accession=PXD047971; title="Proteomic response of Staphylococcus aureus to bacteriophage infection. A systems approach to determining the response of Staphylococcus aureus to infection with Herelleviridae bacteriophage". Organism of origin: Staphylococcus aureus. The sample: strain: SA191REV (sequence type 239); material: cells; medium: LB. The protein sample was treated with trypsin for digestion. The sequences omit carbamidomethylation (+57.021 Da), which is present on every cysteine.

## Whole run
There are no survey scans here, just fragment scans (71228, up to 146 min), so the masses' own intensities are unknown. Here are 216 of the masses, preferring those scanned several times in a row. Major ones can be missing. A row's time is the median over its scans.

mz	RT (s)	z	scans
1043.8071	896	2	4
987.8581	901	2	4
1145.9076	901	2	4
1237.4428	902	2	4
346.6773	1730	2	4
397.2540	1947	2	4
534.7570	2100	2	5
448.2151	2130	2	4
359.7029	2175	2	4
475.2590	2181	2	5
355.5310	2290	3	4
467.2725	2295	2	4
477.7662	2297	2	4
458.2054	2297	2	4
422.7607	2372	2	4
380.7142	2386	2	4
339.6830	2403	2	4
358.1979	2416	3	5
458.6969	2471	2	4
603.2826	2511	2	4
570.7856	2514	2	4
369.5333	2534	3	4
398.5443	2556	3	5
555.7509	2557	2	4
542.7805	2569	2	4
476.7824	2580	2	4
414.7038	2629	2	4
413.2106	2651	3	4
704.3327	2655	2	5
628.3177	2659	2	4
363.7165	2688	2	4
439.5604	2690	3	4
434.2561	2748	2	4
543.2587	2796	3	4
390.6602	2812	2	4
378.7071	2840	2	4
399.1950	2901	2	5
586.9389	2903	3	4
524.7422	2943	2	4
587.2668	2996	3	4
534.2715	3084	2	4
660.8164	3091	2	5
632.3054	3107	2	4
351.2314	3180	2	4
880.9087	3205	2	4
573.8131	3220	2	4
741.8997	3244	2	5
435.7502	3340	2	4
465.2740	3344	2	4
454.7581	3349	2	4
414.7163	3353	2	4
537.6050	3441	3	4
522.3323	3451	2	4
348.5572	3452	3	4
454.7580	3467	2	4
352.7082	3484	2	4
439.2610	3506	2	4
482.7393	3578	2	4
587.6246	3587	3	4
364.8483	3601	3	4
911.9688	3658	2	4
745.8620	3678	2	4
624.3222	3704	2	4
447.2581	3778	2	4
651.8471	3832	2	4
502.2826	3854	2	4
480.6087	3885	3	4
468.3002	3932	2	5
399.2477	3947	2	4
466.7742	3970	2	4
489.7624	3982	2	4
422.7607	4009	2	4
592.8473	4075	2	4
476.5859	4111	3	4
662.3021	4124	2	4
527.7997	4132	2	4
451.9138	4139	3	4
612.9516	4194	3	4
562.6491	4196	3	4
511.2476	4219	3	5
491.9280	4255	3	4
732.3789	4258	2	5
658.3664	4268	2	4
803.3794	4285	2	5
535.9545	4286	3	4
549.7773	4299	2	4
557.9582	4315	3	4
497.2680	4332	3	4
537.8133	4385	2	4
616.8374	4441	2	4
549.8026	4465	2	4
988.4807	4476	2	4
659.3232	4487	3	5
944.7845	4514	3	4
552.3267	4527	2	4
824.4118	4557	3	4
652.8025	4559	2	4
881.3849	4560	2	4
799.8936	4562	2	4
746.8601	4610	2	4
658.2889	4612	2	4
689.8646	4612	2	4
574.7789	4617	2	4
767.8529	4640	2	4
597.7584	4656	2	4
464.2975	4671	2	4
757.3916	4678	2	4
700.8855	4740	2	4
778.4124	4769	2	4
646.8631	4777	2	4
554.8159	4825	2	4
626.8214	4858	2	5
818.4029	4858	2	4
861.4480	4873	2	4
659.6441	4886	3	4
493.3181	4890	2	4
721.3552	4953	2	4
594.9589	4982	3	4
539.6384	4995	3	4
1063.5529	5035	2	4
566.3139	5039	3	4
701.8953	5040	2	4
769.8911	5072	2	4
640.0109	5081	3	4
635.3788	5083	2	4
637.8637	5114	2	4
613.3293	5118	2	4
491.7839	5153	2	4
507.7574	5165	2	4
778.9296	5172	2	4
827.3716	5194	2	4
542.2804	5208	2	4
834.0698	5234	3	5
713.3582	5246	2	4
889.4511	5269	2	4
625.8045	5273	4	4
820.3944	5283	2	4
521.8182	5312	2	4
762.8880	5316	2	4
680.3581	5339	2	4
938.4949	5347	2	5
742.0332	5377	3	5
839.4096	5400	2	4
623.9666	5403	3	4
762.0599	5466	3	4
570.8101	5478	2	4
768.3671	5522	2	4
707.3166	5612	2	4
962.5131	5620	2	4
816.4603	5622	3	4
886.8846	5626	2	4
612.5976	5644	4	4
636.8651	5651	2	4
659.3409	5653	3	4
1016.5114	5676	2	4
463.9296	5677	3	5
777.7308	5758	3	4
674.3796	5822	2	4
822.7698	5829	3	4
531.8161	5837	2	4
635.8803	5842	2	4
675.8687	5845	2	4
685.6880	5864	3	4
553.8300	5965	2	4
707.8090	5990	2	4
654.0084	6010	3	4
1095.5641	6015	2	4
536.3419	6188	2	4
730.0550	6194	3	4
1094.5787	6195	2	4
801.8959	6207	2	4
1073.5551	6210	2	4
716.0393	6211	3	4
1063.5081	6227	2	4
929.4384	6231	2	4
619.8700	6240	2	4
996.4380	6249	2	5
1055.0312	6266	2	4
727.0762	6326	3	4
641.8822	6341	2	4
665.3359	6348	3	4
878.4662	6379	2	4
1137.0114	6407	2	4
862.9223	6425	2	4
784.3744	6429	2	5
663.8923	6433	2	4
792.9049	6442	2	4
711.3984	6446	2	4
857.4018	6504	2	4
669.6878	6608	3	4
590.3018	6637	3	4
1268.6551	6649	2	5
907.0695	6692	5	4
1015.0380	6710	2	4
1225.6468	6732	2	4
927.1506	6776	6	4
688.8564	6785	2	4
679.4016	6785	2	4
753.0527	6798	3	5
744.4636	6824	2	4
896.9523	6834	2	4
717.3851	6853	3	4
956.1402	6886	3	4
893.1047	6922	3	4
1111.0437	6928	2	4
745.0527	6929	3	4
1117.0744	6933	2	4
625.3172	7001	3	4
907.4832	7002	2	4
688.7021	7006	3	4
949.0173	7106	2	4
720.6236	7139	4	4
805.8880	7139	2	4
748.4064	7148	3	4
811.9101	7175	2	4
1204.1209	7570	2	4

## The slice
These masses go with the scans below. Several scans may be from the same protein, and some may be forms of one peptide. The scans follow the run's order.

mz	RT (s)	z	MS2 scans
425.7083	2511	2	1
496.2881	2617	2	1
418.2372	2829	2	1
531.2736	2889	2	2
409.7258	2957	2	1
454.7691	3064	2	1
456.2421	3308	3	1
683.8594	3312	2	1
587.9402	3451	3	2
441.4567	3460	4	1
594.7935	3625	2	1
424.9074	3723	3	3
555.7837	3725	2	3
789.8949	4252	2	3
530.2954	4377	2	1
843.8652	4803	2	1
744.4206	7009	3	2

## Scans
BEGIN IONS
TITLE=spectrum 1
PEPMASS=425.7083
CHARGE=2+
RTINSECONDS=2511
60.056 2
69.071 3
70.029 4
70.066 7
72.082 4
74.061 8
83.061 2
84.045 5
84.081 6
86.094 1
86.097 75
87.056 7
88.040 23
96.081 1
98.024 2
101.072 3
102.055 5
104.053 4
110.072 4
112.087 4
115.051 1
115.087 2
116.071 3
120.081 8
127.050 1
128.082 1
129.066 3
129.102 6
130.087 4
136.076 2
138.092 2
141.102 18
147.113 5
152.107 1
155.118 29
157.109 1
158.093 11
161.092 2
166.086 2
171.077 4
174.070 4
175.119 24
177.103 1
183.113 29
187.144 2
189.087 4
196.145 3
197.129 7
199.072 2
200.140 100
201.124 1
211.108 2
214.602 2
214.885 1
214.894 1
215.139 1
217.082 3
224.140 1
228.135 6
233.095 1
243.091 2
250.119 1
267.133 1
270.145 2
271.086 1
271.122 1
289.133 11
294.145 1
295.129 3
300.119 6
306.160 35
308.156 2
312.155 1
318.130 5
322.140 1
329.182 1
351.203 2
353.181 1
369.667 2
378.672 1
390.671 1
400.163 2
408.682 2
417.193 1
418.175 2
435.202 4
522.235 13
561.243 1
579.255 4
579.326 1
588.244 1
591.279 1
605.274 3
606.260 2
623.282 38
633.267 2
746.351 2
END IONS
First choice: NITSEMR - 0.99
From: DNA gyrase subunit A (gyrA, P20831)
Assigned peaks: a2 200.140, immonium L/I 86.097, y5 623.282, y2 306.160, y1 175.119, y4 522.235, y2-NH3 289.133, y1-NH3 158.093, immonium T 74.061, internal IT-H2O 197.129, a1 87.056, b2 228.135, internal TSE-H2O 300.119, immonium E-H2O 84.045, immonium E 102.055, internal TSE 318.130, y3 435.202, internal TS-H2O 171.077, immonium M 104.053, immonium R-NH3 112.087, internal TS 189.087, internal SE 217.082, y5-H2O 605.274, internal TS-CO 161.092, b2-NH3 211.108, y3-NH3 418.175, internal IT-CO 187.144, y5-NH3 606.260, internal SE-H2O 199.072, b3-NH3 312.155, parent-NH3^2+ 417.193, b3 329.182, internal IT 215.139, y1-H2O 157.109

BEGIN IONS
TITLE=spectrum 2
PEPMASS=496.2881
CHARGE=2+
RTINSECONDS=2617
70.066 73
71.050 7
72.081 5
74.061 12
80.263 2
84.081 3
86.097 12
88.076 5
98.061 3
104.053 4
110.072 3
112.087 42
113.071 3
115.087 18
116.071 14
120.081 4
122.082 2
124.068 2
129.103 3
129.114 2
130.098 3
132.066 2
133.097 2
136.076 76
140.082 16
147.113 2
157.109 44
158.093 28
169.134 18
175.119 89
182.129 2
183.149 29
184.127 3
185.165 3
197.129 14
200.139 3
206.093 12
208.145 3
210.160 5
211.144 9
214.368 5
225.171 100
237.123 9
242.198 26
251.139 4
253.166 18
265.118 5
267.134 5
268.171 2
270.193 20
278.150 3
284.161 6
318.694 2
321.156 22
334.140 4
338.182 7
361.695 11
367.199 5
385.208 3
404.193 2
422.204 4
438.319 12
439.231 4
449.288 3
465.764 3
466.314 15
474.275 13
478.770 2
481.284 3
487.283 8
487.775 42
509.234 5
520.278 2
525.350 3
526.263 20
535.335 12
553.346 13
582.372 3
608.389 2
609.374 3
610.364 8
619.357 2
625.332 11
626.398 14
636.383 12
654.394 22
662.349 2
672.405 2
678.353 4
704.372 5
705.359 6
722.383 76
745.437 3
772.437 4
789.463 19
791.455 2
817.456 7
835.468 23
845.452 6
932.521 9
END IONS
First choice: RLPVSTYR - 0.99
From: DNA gyrase subunit A (gyrA, P20831)
Assigned peaks: y1 175.119, immonium Y 136.076, y6 722.383, immonium P 70.066, y1-H2O 157.109, immonium R-NH3 112.087, parent-NH3^2+ 487.775, internal LP-CO 183.149, y1-NH3 158.093, a2 242.198, y7 835.468, b6 654.394, y2-NH3 321.156, b2 270.193, y4 526.263, a7 789.463, b2-NH3 253.166, internal PV-CO 169.134, b4 466.314, internal PV 197.129, a6 626.398, b5 553.346, a4 438.319, b6-H2O 636.383, b5-H2O 535.335, immonium T 74.061, immonium L/I 86.097, y5 625.332, y6^2+ 361.695, internal LP 211.144, internal TY-CO 237.123, parent-H2O^2+ 487.283, b7 817.456, y2 338.182, y6-NH3 705.359, internal PVS 284.161, y4-NH3 509.234, y6-H2O 704.372, immonium V 72.081, internal TY 265.118, y3-NH3 422.204, y3 439.231, a5 525.350, internal PVST 385.208, b4-NH3 449.288, b5-H2O^2+ 268.171, a1 129.114, b6-H2O^2+ 318.694

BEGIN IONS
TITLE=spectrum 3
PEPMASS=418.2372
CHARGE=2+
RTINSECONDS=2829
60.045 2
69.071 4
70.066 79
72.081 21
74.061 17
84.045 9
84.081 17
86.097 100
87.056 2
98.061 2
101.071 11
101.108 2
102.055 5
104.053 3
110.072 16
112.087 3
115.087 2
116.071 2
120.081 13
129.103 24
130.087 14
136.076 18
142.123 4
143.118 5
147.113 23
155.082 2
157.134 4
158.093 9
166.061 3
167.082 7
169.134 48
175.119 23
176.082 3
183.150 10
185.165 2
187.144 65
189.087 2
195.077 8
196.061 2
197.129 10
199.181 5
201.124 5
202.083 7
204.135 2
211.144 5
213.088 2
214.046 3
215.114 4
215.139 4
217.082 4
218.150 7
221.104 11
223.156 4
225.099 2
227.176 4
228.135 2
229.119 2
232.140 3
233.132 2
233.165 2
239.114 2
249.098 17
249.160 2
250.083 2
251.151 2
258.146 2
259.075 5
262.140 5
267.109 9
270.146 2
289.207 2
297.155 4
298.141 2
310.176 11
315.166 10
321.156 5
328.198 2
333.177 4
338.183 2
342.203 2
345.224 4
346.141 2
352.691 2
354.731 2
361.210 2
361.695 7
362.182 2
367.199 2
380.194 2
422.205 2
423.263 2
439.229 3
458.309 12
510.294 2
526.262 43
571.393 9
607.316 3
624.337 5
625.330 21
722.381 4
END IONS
Relative to scan 2, this peptide measures about 156.10 Da lighter. The peaks in common include scan 2's y1, y2, y3, y4, y5, y6 and y6^2+.
First choice: LPVSTYR - 0.99
From: DNA gyrase subunit A (gyrA, P20831)
Assigned peaks: immonium L/I 86.097, immonium P 70.066, y4 526.262, y1 175.119, immonium V 72.081, y5 625.330, immonium Y 136.076, immonium T 74.061, a2 183.150, y1-NH3 158.093, y6^2+ 361.695, b2 211.144, y2-NH3 321.156, y6 722.381, y3 439.229, immonium R-NH3 112.087, y5-H2O 607.316, y6-H2O^2+ 352.691, y2 338.183, y3-NH3 422.205, immonium S 60.045

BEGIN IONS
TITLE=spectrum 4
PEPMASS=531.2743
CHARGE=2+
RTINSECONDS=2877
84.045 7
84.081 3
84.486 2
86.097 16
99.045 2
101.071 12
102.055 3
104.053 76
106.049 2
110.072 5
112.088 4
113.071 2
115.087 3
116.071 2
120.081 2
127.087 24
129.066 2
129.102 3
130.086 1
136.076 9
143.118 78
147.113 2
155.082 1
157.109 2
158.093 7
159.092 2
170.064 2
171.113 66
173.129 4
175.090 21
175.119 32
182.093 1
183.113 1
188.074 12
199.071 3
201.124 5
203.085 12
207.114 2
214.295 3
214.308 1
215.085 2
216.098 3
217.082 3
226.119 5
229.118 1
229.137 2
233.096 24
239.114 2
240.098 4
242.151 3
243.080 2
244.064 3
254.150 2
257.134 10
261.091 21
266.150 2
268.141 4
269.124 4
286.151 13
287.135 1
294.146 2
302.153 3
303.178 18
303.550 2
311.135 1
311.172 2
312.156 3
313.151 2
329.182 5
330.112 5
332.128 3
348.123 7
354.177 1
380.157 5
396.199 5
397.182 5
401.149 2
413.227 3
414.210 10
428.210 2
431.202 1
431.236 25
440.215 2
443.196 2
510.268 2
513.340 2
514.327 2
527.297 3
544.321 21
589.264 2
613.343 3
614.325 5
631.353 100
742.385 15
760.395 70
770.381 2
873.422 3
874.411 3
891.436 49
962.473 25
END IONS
First choice: VAMESLQQR - 0.99
From: DNA gyrase subunit A (gyrA, P20831)
Assigned peaks: y5 631.353, a2 143.118, immonium M 104.053, y6 760.395, b2 171.113, y7 891.436, y1 175.119, y8 962.473, y3 431.236, internal ME-CO 233.096, y4 544.321, internal AM-CO 175.090, internal ME 261.091, y2 303.178, immonium L/I 86.097, y6-H2O 742.385, y2-NH3 286.151, immonium Q 101.071, internal AM 203.085, y3-NH3 414.210, internal MES 348.123, y1-NH3 158.093, immonium E-H2O 84.045, internal MES-H2O 330.112, y5-NH3 614.325, internal SLQ 329.182, internal SL 201.124, internal SL-CO 173.129, immonium R-NH3 112.088, y5-H2O 613.343, b3 302.153, immonium E 102.055, internal LQ 242.151, internal ES-H2O 199.071, y3-H2O 413.227, internal ES 217.082, y7-H2O 873.422, y7-NH3 874.411, internal AME 332.128, y4-NH3 527.297, y1-H2O 157.109, internal SLQ-H2O 311.172, internal ME-H2O 243.080, internal SL-H2O 183.113

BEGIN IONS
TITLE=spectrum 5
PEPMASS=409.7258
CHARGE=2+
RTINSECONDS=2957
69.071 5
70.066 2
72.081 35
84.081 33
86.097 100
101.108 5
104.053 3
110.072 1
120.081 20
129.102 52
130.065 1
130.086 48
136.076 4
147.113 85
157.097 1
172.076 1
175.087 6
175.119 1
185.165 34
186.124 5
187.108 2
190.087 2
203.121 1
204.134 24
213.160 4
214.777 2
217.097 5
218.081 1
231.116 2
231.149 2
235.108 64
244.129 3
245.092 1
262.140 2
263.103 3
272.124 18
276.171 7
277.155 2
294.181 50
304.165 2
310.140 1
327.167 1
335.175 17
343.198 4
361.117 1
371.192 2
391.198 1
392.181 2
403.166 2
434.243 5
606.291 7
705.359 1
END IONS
First choice: IVGDVMGK - 0.99
From: DNA gyrase subunit A (gyrA, P20831)
Assigned peaks: immonium L/I 86.097, y1 147.113, y1-H2O 129.102, y1-NH3 130.086, immonium V 72.081, a2 185.165, immonium K-NH3 84.081, y2 204.134, internal VGD 272.124, y3 335.175, y6 606.291, y4 434.243, immonium K 101.108, y2-H2O 186.124, b2 213.160, immonium M 104.053, internal VGDV 371.192, y2-NH3 187.108, internal GDVM 403.166, internal VM 231.116, y7 705.359, internal VM-CO 203.121, internal VG 157.097

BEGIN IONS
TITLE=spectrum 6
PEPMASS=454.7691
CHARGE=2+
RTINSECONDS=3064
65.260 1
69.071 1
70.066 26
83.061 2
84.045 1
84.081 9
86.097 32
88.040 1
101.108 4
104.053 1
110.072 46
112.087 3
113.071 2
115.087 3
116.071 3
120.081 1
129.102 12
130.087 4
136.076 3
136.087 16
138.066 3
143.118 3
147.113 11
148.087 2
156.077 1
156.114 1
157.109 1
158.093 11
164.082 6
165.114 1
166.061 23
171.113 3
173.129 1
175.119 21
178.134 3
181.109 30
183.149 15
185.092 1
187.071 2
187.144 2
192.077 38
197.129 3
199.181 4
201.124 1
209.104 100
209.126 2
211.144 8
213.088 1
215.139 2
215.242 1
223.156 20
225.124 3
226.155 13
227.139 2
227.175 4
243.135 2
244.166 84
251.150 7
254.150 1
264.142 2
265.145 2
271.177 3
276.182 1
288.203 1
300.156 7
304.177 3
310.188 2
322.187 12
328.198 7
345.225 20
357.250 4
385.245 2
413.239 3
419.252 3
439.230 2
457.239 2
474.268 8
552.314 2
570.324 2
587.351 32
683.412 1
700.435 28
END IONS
First choice: AHILEGLR - 0.99
From: DNA gyrase subunit A (gyrA, P20831)
Assigned peaks: b2 209.104, immonium H 110.072, immonium L/I 86.097, y5 587.351, a2 181.109, y6 700.435, y1 175.119, y3 345.225, internal HI-CO 223.156, b3 322.187, y1-NH3 158.093, y4 474.268, internal LEG 300.156, internal HI 251.150, y3-NH3 328.198, internal IL 227.175, internal IL-CO 199.181, immonium R-NH3 112.087, y7^2+ 419.252, y2-NH3 271.177, internal GL-CO 143.118, internal LE-H2O 225.124, b3-H2O 304.177, internal ILEG 413.239, internal GL 171.113, y4-NH3 457.239, internal LE-CO 215.139, y5-NH3 570.324, internal LE 243.135, internal EG 187.071, y2 288.203, y6-NH3 683.412, immonium E-H2O 84.045, y1-H2O 157.109

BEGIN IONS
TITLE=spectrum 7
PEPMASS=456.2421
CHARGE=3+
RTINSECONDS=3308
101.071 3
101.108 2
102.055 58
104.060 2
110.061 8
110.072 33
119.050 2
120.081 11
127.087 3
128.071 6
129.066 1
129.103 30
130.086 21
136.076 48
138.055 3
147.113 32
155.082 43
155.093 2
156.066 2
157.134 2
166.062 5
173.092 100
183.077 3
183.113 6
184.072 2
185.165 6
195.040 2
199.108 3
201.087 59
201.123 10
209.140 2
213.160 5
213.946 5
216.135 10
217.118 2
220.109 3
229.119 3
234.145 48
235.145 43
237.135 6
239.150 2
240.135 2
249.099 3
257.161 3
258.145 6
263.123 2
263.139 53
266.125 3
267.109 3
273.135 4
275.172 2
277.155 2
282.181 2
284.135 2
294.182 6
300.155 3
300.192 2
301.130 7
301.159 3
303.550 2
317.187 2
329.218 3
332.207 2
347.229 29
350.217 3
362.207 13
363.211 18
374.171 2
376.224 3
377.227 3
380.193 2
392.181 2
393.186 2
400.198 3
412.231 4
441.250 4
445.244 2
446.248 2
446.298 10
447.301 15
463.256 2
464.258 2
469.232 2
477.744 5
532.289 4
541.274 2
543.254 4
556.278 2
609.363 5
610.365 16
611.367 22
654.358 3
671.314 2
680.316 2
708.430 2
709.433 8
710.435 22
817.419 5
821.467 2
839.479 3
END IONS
First choice: EALVHYLEHQK - 0.99
From: DNA gyrase subunit A (gyrA, P20831)
Assigned peaks: a2 173.092, b2 201.087, a1 102.055, immonium Y 136.076, immonium H 110.072, y1 147.113, y1-H2O 129.103, y1-NH3 130.086, y2-NH3 258.145, y6 817.419, y7^2+ 477.744, y3 412.231, b5-H2O 532.289, internal HYLE 543.254, y2-H2O 257.161, y5 654.358, internal LVH 350.217, b2-H2O 183.077, internal VHY 400.198, immonium Q 101.071, y2 275.172, y4 541.274, immonium K 101.108, y7-NH3^2+ 469.232, internal LEH 380.193
Looks chimeric with: AEVYVLSK, charge 2, m/z 454.76; its peaks: y2 234.145, b3 300.155, y3 347.229, y4 446.298, y5 609.363, y6 708.430

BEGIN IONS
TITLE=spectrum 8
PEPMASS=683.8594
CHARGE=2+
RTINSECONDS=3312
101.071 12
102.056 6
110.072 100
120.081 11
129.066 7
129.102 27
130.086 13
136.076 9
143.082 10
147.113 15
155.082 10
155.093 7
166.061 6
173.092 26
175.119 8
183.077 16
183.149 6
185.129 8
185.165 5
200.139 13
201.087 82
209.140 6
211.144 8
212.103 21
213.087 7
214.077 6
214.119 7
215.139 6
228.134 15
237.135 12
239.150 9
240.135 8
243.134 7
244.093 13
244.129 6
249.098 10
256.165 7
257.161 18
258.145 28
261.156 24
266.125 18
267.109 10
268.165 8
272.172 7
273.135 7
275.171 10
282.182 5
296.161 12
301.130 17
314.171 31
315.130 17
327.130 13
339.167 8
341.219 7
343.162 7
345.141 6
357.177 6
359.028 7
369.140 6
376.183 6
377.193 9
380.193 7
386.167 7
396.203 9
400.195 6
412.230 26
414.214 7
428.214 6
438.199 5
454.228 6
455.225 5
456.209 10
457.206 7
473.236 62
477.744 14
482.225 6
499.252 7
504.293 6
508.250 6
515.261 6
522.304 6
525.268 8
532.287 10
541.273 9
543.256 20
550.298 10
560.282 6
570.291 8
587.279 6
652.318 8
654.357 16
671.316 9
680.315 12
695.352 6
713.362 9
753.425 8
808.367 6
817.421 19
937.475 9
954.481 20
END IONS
The same neutral mass as scan 7, in a different charge state and at about the same time. The peaks in common include scan 7's b2, y1, y2, y3, y4, y5, y6 and y7^2+.
First choice: EALVHYLEHQK - 0.99
From: DNA gyrase subunit A (gyrA, P20831)
Assigned peaks: immonium H 110.072, b2 201.087, b3 314.171, y2-NH3 258.145, y1-H2O 129.102, y3 412.230, a2 173.092, y7 954.481, internal HYLE 543.256, y6 817.421, y2-H2O 257.161, y5 654.357, b2-H2O 183.077, y1 147.113, y7^2+ 477.744, y1-NH3 130.086, immonium Q 101.071, b3-H2O 296.161, b5-H2O 532.287, b5 550.298, y2 275.171, b8-H2O 937.475, immonium Y 136.076, b6 713.362, y4 541.273, internal HYL 414.214, internal LEH 380.193, a1 102.056, a5 522.304, b6-H2O 695.352, internal LEHQ 508.250, internal VHY 400.195

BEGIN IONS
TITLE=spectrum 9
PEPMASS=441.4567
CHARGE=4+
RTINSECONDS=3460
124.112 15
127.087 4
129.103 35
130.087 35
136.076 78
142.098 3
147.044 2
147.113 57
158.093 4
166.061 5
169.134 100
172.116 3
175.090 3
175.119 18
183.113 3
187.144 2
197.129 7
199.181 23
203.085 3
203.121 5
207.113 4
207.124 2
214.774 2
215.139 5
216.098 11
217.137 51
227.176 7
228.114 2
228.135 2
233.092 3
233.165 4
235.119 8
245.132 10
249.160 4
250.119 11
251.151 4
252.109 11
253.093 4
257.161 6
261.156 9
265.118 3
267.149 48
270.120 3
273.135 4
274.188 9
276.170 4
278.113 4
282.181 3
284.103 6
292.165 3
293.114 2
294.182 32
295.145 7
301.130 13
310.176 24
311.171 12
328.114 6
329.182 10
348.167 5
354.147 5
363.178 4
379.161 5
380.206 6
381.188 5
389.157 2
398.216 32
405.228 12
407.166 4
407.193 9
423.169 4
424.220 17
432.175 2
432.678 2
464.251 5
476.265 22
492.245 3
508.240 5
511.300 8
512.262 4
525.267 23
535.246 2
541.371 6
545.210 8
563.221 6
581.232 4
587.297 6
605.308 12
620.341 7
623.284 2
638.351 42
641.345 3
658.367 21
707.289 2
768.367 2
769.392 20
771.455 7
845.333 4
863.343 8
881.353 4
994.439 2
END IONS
First choice: YHPHGDSSIYEAMVR picked at isotope +1 - 0.99
From: DNA gyrase subunit A (gyrA, P20831)
Assigned peaks: immonium Y 136.076, y4 476.265, y1 175.119, b2 301.130, y3 405.228, y5 605.308, y2 274.188, b8-H2O 863.343, y2-NH3 257.161, y5-H2O 587.297, b6^2+ 354.147, y1-NH3 158.093, b8 881.353, a2 273.135, b8-H2O^2+ iso1 432.678, b4 535.246, b8-H2O^2+ 432.175, y6 768.367, b6 707.289, b9 994.439

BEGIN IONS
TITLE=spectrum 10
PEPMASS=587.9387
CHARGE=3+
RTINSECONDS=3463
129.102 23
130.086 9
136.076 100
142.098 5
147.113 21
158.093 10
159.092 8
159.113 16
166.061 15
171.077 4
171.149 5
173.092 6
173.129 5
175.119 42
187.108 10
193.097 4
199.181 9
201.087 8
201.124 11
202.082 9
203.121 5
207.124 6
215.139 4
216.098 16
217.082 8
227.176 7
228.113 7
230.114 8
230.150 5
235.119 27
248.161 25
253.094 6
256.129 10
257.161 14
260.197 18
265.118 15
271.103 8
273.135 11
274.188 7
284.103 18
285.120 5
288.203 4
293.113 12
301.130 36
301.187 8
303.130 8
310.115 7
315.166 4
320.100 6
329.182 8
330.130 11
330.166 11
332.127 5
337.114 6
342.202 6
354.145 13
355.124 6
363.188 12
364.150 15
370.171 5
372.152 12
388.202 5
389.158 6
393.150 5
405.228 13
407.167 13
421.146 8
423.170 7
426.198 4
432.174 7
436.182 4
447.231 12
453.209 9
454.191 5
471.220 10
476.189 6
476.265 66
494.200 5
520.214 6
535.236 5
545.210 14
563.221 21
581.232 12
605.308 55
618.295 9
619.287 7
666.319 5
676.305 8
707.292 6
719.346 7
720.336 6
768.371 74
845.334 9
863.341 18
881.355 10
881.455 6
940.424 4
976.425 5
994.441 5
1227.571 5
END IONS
First choice: YHPHGDSSIYEAMVR - 0.99
From: DNA gyrase subunit A (gyrA, P20831)
Assigned peaks: immonium Y 136.076, y6 768.371, y4 476.265, y5 605.308, y1 175.119, b2 301.130, internal HP 235.119, b8-H2O 863.341, internal YEA 364.150, internal YE-CO 265.118, y2-NH3 257.161, y3 405.228, internal PHGD 407.167, b6^2+ 354.145, internal YE 293.113, internal PHGDSS 581.232, a2 273.135, internal SI 201.124, b8 881.355, y1-NH3 158.093, internal EA 201.087, b8-H2O^2+ 432.174, y2 274.188, internal HGD 310.115, y7 881.455, internal HP-CO 207.124, internal EA-CO 173.092, b6 707.292, y11 1227.571, b9-H2O 976.425, internal SI-CO 173.129, y3-NH3 388.202, b9 994.441, internal PHGDS 494.200, b4 535.236, internal EAM 332.127, y3^2+ 203.121

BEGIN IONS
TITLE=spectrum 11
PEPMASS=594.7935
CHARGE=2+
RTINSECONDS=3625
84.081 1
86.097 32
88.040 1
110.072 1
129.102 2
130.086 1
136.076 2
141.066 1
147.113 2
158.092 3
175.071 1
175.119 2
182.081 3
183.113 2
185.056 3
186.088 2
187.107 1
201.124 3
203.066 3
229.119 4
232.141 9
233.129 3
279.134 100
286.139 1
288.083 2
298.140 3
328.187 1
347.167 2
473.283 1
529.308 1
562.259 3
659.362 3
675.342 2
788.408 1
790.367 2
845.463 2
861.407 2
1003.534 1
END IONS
First choice: LDVADISQN(deam)GR - 0.99
From: DNA gyrase subunit A (gyrA, P20831)
Assigned peaks: immonium L/I 86.097, y2 232.141, b2 229.119, y1-NH3 158.092, a2 201.124, y5 562.259, y6 675.342, y8 861.407, y1 175.119, y7 790.367, y3 347.167, internal DVA 286.139, immonium D 88.040, b3 328.187

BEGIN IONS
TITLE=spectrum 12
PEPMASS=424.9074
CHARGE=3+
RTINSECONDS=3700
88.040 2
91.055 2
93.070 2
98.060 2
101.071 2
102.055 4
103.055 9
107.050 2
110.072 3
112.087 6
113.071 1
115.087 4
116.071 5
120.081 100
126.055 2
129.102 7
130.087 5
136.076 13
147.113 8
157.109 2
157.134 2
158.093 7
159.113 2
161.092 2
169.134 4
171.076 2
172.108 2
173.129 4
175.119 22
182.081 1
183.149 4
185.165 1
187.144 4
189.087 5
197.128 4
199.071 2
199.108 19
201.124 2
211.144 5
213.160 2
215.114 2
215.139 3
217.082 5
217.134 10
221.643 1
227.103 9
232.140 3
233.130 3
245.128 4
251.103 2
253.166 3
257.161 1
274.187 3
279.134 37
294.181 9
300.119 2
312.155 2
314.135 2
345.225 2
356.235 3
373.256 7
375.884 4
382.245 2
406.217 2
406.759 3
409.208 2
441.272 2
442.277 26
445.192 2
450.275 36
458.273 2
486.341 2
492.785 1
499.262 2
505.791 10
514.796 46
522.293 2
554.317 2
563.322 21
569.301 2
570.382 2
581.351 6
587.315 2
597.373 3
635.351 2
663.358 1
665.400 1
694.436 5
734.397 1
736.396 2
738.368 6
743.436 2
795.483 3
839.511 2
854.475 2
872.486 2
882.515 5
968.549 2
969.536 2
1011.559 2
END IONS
First choice: FPESTLRPLGR - 0.99
From: DNA gyrase subunit A (gyrA, P20831)
Assigned peaks: immonium F 120.081, y9^2+ 514.796, y8^2+ 450.275, y4 442.277, y1 175.119, y10^2+ 563.322, internal PE-CO 199.108, a2 217.134, y9-H2O^2+ 505.791, internal PE 227.103, y1-NH3 158.093, immonium R-NH3 112.087, y5-NH3 581.351, y6-NH3 694.436, internal ES 217.082, y8-NH3 882.515, internal ST 189.087, internal PL 211.144, y10^3+ 375.884, b2 245.128, internal PL-CO 183.149, immonium E 102.055, internal TL-CO 187.144, internal TL-H2O 197.128, y7-NH3 795.483, y7^2+ 406.759, internal TL 215.139, y6^2+ 356.235, y2 232.140, y9-NH3 1011.559, internal ES-H2O 199.071, y2-NH3 215.114, internal ST-H2O 171.076, y10-H2O^2+ 554.317, y8-H2O^2+ 441.272, internal STLR 458.273, internal PES 314.135, internal ST-CO 161.092, y1-H2O 157.109, y3 345.225, y4^2+ 221.643

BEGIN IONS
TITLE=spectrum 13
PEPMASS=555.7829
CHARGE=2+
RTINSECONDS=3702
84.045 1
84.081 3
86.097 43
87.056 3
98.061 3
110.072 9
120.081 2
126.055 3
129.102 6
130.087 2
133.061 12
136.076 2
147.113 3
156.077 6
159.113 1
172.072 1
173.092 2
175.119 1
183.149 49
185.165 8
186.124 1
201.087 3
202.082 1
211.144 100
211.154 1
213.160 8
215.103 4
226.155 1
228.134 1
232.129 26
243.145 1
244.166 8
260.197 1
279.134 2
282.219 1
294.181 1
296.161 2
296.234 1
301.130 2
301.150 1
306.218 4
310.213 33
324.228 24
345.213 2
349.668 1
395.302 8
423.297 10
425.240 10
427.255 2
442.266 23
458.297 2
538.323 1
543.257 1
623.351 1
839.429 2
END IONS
First choice: unknown

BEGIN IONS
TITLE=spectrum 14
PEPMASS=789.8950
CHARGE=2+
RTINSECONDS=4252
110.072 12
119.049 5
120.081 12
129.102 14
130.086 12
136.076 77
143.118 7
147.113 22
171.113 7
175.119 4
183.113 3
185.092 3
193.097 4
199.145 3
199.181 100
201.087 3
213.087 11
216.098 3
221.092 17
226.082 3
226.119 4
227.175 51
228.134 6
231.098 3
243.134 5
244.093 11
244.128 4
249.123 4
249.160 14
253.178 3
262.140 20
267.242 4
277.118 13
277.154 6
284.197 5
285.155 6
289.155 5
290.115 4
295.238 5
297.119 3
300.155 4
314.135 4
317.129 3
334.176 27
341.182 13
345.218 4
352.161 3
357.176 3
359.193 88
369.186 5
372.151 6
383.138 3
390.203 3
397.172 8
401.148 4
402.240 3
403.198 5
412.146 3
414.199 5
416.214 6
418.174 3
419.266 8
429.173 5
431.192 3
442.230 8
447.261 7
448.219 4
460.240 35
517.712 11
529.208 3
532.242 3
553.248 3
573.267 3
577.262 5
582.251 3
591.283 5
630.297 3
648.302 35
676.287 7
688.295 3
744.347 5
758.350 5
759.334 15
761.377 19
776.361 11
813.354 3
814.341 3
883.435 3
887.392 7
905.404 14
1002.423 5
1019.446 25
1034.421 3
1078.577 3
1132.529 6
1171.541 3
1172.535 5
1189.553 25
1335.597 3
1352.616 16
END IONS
First choice: ILYGLNEQGMTPDK - 0.99
From: DNA gyrase subunit A (gyrA, P20831)
Assigned peaks: a2 199.181, y3 359.193, immonium Y 136.076, b2 227.175, y6 648.302, y4 460.240, internal LYG 334.176, y9 1019.446, y11 1189.553, y1 147.113, y2 262.140, internal YG 221.092, y12 1352.616, y7-NH3 759.334, y1-H2O 129.102, internal LY-CO 249.160, y8 905.404, y3-H2O 341.182, y1-NH3 130.086, internal NE 244.093, y7 776.361, internal PD 213.087, a4 419.266, y4-H2O 442.230, b4 447.261, internal GL 171.113, internal GL-CO 143.118, y8-H2O 887.392, internal LY 277.154, internal NEQ 372.151, y10 1132.529, internal LN 228.134, internal GLN 285.155, y9-NH3 1002.423, internal NEQG 429.173, y11-NH3 1172.535, internal GLNE 414.199, y7-H2O 758.350, y5 591.283, internal YGLN 448.219, internal GMT 290.115, internal YG-CO 193.097, y2-H2O 244.128, internal TPD 314.135, internal PD-CO 185.092, internal LNE 357.176, internal QGMT 418.174, internal NE-H2O 226.082, internal NE-CO 216.098, y6-H2O 630.297, y12-NH3 1335.597, y5-H2O 573.267, y11-H2O 1171.541, internal QGM 317.129

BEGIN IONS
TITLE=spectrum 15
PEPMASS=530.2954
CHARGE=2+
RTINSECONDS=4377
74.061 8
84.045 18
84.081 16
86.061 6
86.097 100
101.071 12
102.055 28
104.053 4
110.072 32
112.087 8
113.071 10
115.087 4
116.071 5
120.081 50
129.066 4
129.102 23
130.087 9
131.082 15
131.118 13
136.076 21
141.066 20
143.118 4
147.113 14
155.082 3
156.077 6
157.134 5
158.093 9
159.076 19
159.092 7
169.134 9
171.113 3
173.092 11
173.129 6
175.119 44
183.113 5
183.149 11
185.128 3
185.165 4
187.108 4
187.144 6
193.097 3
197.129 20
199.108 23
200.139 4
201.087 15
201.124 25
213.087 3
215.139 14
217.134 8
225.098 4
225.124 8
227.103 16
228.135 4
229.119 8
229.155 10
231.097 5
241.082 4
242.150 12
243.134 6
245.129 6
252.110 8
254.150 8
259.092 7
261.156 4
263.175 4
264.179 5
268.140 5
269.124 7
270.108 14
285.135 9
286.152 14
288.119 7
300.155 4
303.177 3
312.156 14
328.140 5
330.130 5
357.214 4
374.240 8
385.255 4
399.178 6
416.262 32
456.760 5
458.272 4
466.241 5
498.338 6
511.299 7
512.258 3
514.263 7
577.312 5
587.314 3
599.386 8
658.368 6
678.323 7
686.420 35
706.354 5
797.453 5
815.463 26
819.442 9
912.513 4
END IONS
Against scan 12, the neutral mass is about 213.12 Da lighter. Recurring here: scan 12's b2. Shifted by that mass, divided by the ion's charge: scan 12's y4 to 229.155 (y2 here), y10^2+ to 456.760 (y8^2+ here).
First choice: FPESTLRPL - 0.95
From: DNA gyrase subunit A (gyrA, P20831)
Assigned peaks: immonium L/I 86.097, immonium F 120.081, y6 686.420, immonium E 102.055, y7 815.463, immonium E-H2O 84.045, y2 229.155, immonium T 74.061, a2 217.134, y5 599.386, immonium R-NH3 112.087, b2 245.129, y4 498.338, y8^2+ 456.760, y7-H2O 797.453, internal STLR 458.272, y8 912.513, y3 385.255

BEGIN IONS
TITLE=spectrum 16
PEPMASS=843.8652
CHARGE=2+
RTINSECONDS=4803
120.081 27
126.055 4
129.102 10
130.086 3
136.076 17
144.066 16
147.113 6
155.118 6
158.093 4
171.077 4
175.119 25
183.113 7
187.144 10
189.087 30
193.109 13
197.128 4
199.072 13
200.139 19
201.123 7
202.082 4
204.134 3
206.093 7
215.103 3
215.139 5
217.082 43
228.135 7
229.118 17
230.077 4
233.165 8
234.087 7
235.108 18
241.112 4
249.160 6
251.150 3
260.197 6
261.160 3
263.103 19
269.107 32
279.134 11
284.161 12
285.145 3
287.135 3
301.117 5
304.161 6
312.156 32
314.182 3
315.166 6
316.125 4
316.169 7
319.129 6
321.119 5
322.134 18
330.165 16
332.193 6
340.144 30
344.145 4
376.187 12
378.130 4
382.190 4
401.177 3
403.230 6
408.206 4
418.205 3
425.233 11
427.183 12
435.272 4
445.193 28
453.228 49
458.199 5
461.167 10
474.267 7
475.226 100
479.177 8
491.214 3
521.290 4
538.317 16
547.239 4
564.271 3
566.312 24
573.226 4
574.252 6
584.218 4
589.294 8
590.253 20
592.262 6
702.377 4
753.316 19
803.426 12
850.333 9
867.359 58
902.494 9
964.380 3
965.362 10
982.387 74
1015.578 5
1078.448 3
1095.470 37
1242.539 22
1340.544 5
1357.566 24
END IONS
First choice: DTIDFIDNYDGNER - 0.99
From: DNA gyrase subunit A (gyrA, P20831)
Assigned peaks: y4 475.226, y8 982.387, y7 867.359, b2 217.082, y9 1095.470, b3-H2O 312.156, a2 189.087, b4 445.193, immonium F 120.081, y1 175.119, y11 1357.566, y10 1242.539, y5 590.253, internal DF 263.103, y6 753.316, internal DF-CO 235.108, internal ID 229.118, immonium Y 136.076, b3 330.165, b2-H2O 199.072, internal IDF 376.187, b4-H2O 427.183, internal TI-CO 187.144, y8-NH3 965.362, y7-NH3 850.333, internal FI-CO 233.165, internal ID-CO 201.123, y2 304.161, b5-H2O 574.252, b5 592.262, internal TI 215.139, y4-NH3 458.199, y11-NH3 1340.544, internal DN-CO 202.082, y1-NH3 158.093, y5-NH3 573.226, internal TI-H2O 197.128, internal DN 230.077, y9-NH3 1078.448, y3-NH3 401.177, internal DFID 491.214, y3 418.205, y2-NH3 287.135, y8-H2O 964.380, internal FI 261.160, a5 564.271

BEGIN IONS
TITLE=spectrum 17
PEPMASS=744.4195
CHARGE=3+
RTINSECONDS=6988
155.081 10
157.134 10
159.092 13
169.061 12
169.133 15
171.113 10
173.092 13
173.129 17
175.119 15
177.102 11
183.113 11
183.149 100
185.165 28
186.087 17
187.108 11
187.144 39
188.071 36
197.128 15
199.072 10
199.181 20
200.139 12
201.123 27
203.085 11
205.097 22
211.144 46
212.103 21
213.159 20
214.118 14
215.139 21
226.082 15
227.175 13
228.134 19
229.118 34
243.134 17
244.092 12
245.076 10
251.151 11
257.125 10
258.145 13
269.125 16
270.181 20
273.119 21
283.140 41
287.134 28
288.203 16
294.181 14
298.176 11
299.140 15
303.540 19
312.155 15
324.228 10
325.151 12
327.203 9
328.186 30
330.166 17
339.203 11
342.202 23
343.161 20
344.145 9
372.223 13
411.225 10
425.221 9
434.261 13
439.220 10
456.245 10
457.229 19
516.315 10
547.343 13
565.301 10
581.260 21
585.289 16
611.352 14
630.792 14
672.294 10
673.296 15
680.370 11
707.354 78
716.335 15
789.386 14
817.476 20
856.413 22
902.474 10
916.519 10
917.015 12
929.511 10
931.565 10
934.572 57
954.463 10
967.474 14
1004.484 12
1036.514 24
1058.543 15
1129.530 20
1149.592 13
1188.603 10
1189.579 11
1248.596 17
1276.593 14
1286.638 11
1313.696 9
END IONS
First choice: ATNIPPHNLTELINGVLSLSK - 0.75
From: DNA gyrase subunit A (gyrA, P20831), if the peptide is right
Assigned peaks: b3 287.134, y8 817.476, b3-H2O 269.125, b2 173.092, y4 434.261, y5 547.343, y17^2+ iso1 917.015, b11 1188.603, b2-H2O 155.081, y17^2+ 916.519

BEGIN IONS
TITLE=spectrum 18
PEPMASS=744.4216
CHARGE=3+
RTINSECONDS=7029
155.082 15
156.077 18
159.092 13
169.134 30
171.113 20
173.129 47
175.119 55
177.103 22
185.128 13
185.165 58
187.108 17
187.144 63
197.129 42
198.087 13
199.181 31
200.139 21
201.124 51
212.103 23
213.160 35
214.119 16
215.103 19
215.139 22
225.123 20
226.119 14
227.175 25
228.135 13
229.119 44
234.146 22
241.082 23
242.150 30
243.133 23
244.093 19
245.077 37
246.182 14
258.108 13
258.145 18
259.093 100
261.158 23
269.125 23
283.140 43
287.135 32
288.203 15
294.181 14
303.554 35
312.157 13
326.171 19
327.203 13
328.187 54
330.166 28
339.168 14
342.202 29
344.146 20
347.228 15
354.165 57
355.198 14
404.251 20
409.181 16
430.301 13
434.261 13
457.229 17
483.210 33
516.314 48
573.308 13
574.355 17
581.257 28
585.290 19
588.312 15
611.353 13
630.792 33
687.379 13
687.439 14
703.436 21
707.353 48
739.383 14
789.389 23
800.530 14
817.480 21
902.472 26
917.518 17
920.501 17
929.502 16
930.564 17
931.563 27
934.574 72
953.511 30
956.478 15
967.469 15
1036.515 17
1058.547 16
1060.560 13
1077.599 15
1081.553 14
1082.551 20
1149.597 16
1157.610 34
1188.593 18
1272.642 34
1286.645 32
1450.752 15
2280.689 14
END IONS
First choice: ATNIPPHNLTELINGVLSLSK - 0.90
From: DNA gyrase subunit A (gyrA, P20831)
Assigned peaks: b3 287.135, b3-H2O 269.125, y2 234.146, y7 703.436, y8 817.480, b11 1188.593, y9 930.564, b2-H2O 155.082, y3 347.228, y4 434.261

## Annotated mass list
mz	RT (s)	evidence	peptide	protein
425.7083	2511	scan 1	NITSEMR	gyrA
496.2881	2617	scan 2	RLPVSTYR	gyrA
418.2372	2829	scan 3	LPVSTYR	gyrA
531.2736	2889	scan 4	VAMESLQQR	gyrA
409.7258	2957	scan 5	IVGDVMGK	gyrA
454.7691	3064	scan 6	AHILEGLR	gyrA
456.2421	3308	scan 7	EALVHYLEHQK	gyrA
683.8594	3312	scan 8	EALVHYLEHQK	gyrA
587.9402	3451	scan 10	YHPHGDSSIYEAMVR	gyrA
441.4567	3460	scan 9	YHPHGDSSIYEAMVR picked at isotope +1	gyrA
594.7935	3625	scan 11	LDVADISQN(deam)GR	gyrA
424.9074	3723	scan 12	FPESTLRPLGR	gyrA
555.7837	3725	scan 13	no label	-
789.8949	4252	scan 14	ILYGLNEQGMTPDK	gyrA
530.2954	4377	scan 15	FPESTLRPL	gyrA
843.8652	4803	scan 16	DTIDFIDNYDGNER	gyrA
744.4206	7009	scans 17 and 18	ATNIPPHNLTELINGVLSLSK	gyrA

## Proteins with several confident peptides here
- Scans 1, 2, 3, 4, 5, 6, 7, 8, 9, 10, 11, 12, 14, 15, 16 and 18: 14 peptides of DNA gyrase subunit A (gyrA, P20831). These scans cover residues 13-19, 49-62, 70-92, 142-155, 180-200, 350-360, 378-385, 406-414, 519-526, 675-685 and 778-788 of its 889 residues. Scan 17 may belong here too.